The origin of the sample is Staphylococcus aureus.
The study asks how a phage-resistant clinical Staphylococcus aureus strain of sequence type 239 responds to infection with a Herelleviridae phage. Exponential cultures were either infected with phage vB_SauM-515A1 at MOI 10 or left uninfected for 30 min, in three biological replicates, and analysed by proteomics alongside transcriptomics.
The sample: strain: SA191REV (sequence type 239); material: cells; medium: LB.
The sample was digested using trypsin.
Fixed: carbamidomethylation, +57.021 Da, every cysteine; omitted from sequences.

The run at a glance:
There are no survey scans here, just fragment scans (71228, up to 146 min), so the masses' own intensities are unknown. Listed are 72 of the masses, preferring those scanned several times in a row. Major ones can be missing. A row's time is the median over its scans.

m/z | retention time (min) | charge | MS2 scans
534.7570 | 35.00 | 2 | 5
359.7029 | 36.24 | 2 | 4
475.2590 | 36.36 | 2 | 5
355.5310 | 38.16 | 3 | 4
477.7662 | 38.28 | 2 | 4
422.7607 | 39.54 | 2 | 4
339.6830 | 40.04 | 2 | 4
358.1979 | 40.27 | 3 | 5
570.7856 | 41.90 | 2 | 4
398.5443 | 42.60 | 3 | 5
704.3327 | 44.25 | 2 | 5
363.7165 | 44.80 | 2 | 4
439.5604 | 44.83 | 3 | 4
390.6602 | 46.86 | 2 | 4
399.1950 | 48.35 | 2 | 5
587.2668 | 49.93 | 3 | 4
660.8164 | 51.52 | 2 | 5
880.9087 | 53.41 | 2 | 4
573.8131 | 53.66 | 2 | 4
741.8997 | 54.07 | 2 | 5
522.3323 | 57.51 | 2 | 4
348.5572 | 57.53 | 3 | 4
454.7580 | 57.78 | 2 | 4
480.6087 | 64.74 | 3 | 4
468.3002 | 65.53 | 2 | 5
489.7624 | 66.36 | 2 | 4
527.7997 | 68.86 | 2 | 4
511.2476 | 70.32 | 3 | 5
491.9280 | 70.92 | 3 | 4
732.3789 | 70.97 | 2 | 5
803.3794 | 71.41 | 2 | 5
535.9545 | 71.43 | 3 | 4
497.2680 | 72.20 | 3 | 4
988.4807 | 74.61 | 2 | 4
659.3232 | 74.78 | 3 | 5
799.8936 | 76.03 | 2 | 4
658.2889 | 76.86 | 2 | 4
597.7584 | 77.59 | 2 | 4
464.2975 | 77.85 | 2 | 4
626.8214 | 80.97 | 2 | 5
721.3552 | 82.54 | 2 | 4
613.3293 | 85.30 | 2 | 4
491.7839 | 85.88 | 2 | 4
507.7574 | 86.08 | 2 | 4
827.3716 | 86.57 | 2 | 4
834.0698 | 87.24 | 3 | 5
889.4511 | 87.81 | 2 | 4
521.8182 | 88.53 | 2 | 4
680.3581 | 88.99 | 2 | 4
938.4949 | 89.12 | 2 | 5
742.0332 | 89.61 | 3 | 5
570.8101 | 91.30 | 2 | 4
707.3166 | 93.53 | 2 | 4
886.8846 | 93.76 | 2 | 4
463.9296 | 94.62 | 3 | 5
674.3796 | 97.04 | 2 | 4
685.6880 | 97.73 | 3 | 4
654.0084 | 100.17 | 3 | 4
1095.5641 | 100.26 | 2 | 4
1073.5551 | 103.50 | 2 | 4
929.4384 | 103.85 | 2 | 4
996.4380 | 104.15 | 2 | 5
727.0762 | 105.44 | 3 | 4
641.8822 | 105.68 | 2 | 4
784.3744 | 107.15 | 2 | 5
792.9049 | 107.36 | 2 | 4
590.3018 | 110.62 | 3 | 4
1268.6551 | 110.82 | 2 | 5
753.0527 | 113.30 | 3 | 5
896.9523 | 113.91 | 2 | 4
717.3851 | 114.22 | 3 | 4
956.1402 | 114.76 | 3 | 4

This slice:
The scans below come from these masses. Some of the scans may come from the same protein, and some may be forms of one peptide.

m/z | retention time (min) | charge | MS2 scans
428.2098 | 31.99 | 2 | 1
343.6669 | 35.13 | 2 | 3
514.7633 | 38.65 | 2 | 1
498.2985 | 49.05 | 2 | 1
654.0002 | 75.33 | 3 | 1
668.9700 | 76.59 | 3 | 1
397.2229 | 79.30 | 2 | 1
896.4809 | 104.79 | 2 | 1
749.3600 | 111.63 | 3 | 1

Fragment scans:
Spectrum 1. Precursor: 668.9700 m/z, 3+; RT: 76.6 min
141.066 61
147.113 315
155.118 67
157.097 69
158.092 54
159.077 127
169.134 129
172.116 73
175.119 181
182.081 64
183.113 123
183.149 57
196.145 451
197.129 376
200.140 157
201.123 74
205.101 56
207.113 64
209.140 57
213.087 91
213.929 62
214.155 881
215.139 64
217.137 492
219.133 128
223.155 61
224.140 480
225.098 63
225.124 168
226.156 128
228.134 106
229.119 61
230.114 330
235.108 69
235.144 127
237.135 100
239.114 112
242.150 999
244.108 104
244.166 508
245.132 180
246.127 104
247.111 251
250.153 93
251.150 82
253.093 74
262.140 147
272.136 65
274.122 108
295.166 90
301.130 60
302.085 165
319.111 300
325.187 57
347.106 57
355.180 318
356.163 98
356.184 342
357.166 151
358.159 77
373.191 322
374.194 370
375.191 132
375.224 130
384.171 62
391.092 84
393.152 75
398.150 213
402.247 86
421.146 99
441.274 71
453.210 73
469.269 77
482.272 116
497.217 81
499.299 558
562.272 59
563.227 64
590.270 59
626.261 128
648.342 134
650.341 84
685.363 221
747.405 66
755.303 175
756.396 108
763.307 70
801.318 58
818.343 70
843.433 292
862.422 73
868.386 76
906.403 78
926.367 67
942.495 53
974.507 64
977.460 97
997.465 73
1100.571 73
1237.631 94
Interpreted peaks: 147.113 y1, 262.140 y2, 375.224 y3, 648.342 y5, 747.405 y6, 977.460 y8, 398.150 b3, 497.217 b4, 626.261 b5, 755.303 b6, 868.386 b7, 563.227 b9-18(2+)
ID: MEHVEELCDDVCILDK (fairly high)
Protein: Sodium ABC transporter ATP-binding protein (TMSFP482_22130, A0A5S9EUL5)

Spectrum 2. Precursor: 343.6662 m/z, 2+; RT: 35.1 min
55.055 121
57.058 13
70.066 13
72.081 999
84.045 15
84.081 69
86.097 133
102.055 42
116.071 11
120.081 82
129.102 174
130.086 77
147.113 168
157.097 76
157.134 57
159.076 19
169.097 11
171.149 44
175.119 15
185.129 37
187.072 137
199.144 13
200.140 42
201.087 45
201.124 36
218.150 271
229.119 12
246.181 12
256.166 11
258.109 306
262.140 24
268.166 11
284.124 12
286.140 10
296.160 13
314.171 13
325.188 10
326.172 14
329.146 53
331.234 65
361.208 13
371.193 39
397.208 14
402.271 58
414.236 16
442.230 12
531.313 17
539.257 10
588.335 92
Interpreted peaks: no assignments
ID: unknown
A peptide near this m/z would explain some peaks: VGEAIAK [z=2] - 147.113 y1, 157.097 b2, 218.150 y2, 286.140 b3, 331.234 y3, 402.271 y4, 531.313 y5, 588.335 y6

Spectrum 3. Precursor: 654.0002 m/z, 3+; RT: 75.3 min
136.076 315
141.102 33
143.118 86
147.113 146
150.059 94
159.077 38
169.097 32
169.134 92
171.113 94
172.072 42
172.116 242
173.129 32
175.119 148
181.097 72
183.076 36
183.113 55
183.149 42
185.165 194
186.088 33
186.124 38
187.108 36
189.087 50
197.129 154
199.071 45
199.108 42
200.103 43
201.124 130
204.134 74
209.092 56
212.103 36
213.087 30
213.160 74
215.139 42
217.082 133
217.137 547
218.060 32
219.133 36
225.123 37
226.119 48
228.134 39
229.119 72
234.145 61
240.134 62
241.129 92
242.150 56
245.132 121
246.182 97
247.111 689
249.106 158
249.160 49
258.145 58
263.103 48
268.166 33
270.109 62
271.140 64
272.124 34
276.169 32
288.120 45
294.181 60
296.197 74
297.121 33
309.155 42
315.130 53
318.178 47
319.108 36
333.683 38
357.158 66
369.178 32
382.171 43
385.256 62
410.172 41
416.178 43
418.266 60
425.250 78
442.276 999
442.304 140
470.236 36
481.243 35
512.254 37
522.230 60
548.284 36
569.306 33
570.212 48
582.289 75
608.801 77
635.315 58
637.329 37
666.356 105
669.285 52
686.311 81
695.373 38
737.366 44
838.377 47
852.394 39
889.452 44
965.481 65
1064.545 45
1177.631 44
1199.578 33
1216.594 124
Interpreted peaks: 147.113 y1, 204.134 y2, 318.178 y3, 481.243 y4, 582.289 y5, 695.373 y6, 889.452 y8, 1216.594 y11, 608.801 y11(2+), 245.132 b2, 186.124 y2-18, 187.108 y2-17, 1199.578 y11-17, 217.137 a2, 136.076 immonium Y
ID: MILGLSEPTEGHITYNGK (high)
Protein: Sodium ABC transporter ATP-binding protein (TMSFP482_22130, A0A5S9EUL5)
Apparently also in the isolation window: LVEAGVDVLVIDTAHGHSK [z=3] - 213.160 b2, 234.145 y2, 737.366 y7, 852.394 y8, 965.481 y9, 1064.545 y10, 1177.631 y11

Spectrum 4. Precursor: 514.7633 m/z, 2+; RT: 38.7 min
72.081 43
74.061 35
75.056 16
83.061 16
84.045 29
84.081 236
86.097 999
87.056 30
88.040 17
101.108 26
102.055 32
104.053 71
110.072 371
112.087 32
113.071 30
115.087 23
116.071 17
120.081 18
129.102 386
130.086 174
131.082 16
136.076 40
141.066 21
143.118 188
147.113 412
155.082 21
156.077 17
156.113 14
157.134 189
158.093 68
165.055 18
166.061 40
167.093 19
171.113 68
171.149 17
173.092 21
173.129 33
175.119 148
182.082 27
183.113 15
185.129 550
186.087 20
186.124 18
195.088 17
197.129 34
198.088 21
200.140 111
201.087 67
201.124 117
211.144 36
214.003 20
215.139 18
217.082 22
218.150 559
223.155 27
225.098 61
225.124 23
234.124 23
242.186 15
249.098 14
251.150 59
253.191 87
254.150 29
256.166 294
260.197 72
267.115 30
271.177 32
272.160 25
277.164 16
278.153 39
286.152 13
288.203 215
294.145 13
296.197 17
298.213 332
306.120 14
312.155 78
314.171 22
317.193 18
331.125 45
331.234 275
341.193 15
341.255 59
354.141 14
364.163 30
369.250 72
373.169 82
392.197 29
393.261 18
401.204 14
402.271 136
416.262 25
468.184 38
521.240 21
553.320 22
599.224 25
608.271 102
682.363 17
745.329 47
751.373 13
Interpreted peaks: 147.113 y1, 278.153 y2, 392.197 y3, 521.240 y4, 608.271 y5, 745.329 y6, 373.169 y6(2+), 171.113 b2, 751.373 b7, 129.102 y1-18, 130.086 y1-17, 364.163 y6-18(2+), 143.118 a2, 331.125 internal SEN, 354.141 internal HSE, 468.184 internal HSEN, 84.045 immonium E-18, 84.081 immonium K-17, 86.097 immonium L/I, 87.056 immonium N, 101.108 immonium K, 102.055 immonium E, 104.053 immonium M, 110.072 immonium H
ID: GIIHSENMK (high)
Protein: Sodium ABC transporter ATP-binding protein (TMSFP482_22130, A0A5S9EUL5)

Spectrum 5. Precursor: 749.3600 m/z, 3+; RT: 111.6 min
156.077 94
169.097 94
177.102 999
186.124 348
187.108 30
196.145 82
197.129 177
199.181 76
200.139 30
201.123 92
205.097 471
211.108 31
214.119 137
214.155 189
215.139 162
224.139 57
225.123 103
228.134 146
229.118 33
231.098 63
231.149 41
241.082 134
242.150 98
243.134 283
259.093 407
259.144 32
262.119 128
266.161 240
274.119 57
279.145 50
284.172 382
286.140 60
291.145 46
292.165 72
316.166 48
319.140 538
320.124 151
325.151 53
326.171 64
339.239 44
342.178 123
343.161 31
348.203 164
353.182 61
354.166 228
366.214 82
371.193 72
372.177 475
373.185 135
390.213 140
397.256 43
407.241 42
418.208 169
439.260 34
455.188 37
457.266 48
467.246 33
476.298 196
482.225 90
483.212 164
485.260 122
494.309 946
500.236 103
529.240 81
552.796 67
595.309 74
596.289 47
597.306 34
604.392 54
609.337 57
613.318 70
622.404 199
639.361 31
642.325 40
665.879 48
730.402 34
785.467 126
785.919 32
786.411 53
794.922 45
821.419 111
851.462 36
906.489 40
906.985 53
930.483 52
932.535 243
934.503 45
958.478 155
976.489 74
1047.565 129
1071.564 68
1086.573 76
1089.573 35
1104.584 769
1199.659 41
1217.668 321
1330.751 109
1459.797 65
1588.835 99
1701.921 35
Interpreted peaks: no assignments
ID: not identified

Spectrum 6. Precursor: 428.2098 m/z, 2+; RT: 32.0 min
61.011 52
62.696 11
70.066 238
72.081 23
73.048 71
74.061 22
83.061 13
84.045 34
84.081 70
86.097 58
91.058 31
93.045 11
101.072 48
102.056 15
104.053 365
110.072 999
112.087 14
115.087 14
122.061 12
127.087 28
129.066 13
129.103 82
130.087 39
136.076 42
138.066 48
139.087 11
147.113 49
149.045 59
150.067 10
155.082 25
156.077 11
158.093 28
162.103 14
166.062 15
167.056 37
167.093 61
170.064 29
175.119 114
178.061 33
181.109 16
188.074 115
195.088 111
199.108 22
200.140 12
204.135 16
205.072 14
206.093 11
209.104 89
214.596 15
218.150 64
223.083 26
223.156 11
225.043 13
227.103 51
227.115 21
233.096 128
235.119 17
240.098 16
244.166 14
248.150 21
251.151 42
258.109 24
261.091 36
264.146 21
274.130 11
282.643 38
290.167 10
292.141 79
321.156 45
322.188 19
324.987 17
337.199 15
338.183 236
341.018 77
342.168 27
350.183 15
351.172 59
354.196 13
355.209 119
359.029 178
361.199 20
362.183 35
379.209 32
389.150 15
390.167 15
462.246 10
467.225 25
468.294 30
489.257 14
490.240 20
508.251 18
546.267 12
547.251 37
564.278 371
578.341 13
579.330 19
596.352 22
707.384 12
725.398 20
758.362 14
Interpreted peaks: no assignments
ID: unassigned

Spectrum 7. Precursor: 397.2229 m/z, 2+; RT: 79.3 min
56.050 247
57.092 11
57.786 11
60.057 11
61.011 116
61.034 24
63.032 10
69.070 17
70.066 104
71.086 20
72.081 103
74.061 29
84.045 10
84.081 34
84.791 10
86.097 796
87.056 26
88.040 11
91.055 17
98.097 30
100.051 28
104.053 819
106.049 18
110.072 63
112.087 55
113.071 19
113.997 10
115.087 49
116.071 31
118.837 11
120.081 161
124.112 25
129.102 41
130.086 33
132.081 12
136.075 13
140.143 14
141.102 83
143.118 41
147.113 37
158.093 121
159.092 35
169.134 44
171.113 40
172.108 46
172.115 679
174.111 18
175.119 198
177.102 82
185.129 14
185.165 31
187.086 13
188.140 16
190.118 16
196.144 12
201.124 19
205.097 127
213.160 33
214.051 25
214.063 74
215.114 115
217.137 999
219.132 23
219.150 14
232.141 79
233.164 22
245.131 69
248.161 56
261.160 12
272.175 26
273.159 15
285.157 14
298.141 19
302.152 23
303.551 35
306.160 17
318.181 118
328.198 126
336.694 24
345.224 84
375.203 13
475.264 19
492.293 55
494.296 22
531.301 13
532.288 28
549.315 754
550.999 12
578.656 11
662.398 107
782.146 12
Interpreted peaks: 175.119 y1, 232.141 y2, 345.224 y3, 492.293 y4, 549.315 y5, 662.398 y6, 245.131 b2, 302.152 b3, 158.093 y1-17, 215.114 y2-17, 328.198 y3-17, 475.264 y4-17, 532.288 y5-17, 217.137 a2, 143.118 internal LG-28, 171.113 internal LG, 177.102 internal GF-28, 205.097 internal GF, 233.164 internal FL-28, 261.160 internal FL, 318.181 internal LGF, 375.203 internal GFLG, 86.097 immonium L/I, 104.053 immonium M, 112.087 immonium R-17, 120.081 immonium F
ID: MLGFLGR (high)
Protein: Sodium ABC transporter ATP-binding protein (TMSFP482_22130, A0A5S9EUL5)

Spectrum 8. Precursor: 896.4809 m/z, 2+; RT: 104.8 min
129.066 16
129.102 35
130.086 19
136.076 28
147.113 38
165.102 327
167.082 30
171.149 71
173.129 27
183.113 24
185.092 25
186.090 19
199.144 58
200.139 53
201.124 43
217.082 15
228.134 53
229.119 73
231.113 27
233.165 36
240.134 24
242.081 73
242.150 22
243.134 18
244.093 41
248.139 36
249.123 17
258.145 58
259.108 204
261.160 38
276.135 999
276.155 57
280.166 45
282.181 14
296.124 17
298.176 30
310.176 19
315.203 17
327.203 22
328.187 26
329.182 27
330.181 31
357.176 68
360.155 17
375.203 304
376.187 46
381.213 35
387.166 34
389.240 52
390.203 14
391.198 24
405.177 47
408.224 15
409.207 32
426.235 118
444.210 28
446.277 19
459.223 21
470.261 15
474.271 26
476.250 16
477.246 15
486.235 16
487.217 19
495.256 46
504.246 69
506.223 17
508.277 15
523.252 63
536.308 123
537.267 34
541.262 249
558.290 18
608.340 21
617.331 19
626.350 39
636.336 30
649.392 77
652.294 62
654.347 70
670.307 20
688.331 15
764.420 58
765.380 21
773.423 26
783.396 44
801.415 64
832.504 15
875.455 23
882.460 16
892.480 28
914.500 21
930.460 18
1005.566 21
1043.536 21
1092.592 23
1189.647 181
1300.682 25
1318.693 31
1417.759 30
Interpreted peaks: 147.113 y1, 276.155 y2, 389.240 y3, 536.308 y4, 649.392 y5, 764.420 y6, 892.480 y7, 1005.566 y8, 1092.592 y9, 1189.647 y10, 1318.693 y11, 1417.759 y12, 276.135 b2, 375.203 b3, 474.271 b4, 129.102 y1-18, 130.086 y1-17, 258.145 y2-18, 875.455 y7-17, 1300.682 y11-18, 259.108 b2-17, 248.139 a2, 446.277 a4, 167.082 internal PS-18, 171.149 internal VV-28, 173.129 internal SL-28, 183.113 internal SL-18, 185.092 internal PS, 199.144 internal VV, 200.139 internal QV-28, 201.124 internal SL, 228.134 internal QV, 229.119 internal VE, 233.165 internal IF-28, 242.150 internal LQ, 243.134 internal IE, 244.093 internal QD, 261.160 internal IF, 280.166 internal PSL-18, 298.176 internal PSL, 310.176 internal VVE-18, 327.203 internal QVV, 328.187 internal VVE, 329.182 internal SLQ, 357.176 internal LQD, 376.187 internal DIF, 390.203 internal FIE, 426.235 internal PSLQ, 444.210 internal SLQD, 470.261 internal LQDI, 504.246 internal QDIF, 541.262 internal PSLQD, 654.347 internal PSLQDI
ID: FQVVEPSLQDIFIEK (high)
Protein: Sodium ABC transporter ATP-binding protein (TMSFP482_22130, A0A5S9EUL5)

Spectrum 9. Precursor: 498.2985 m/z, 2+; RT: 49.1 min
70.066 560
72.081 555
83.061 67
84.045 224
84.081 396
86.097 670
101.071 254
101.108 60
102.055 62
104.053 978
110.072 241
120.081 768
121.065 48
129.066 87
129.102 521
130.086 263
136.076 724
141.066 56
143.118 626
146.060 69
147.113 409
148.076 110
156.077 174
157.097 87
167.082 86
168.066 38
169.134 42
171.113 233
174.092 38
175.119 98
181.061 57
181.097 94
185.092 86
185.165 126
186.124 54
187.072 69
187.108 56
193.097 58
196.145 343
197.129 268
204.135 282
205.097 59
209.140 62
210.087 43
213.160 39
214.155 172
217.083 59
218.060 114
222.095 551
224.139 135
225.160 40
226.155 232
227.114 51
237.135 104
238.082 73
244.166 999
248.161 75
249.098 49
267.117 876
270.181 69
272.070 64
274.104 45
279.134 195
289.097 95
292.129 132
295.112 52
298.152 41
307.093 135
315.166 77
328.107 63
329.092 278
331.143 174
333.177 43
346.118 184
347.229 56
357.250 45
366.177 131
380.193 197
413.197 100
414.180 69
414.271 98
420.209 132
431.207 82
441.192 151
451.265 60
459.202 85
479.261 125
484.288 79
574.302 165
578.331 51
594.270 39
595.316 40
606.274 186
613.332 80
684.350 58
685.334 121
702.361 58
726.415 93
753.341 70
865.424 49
Interpreted peaks: 147.113 y1, 248.161 y2, 347.229 y3, 484.288 y4, 613.332 y5, 726.415 y6, 171.113 b2, 270.181 b3, 129.102 y1-18, 130.086 y1-17, 595.316 y5-18, 143.118 a2, 72.081 immonium V, 84.045 immonium E-18, 84.081 immonium K-17, 86.097 immonium L/I, 101.108 immonium K, 102.055 immonium E, 110.072 immonium H
ID: GLVIEHVTK (high)
Protein: Sodium ABC transporter ATP-binding protein (TMSFP482_22130, A0A5S9EUL5)
Apparently also in the isolation window: MYQCGLPK [z=2] - 244.166 y2, 295.112 b2, 357.250 y3, 414.271 y4, 574.302 y5, 702.361 y6, 865.424 y7

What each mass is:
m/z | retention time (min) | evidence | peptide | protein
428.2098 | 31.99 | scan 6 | unassigned | -
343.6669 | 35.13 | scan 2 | unassigned | -
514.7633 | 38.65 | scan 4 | GIIHSENMK | Sodium ABC transporter ATP-binding protein (A0A5S9EUL5)
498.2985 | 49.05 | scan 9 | GLVIEHVTK | Sodium ABC transporter ATP-binding protein (A0A5S9EUL5)
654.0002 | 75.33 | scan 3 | MILGLSEPTEGHITYNGK | Sodium ABC transporter ATP-binding protein (A0A5S9EUL5)
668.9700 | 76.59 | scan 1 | MEHVEELCDDVCILDK | Sodium ABC transporter ATP-binding protein (A0A5S9EUL5)
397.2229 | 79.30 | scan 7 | MLGFLGR | Sodium ABC transporter ATP-binding protein (A0A5S9EUL5)
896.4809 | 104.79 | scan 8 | FQVVEPSLQDIFIEK | Sodium ABC transporter ATP-binding protein (A0A5S9EUL5)
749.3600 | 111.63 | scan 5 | unassigned | -

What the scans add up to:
- Scans 1, 3, 4, 7, 8 and 9: 6 peptides of Sodium ABC transporter ATP-binding protein (TMSFP482_22130, A0A5S9EUL5). These scans cover residues 2-10, 30-36, 47-64, 190-205, 242-250 and 279-293 of its 299 residues.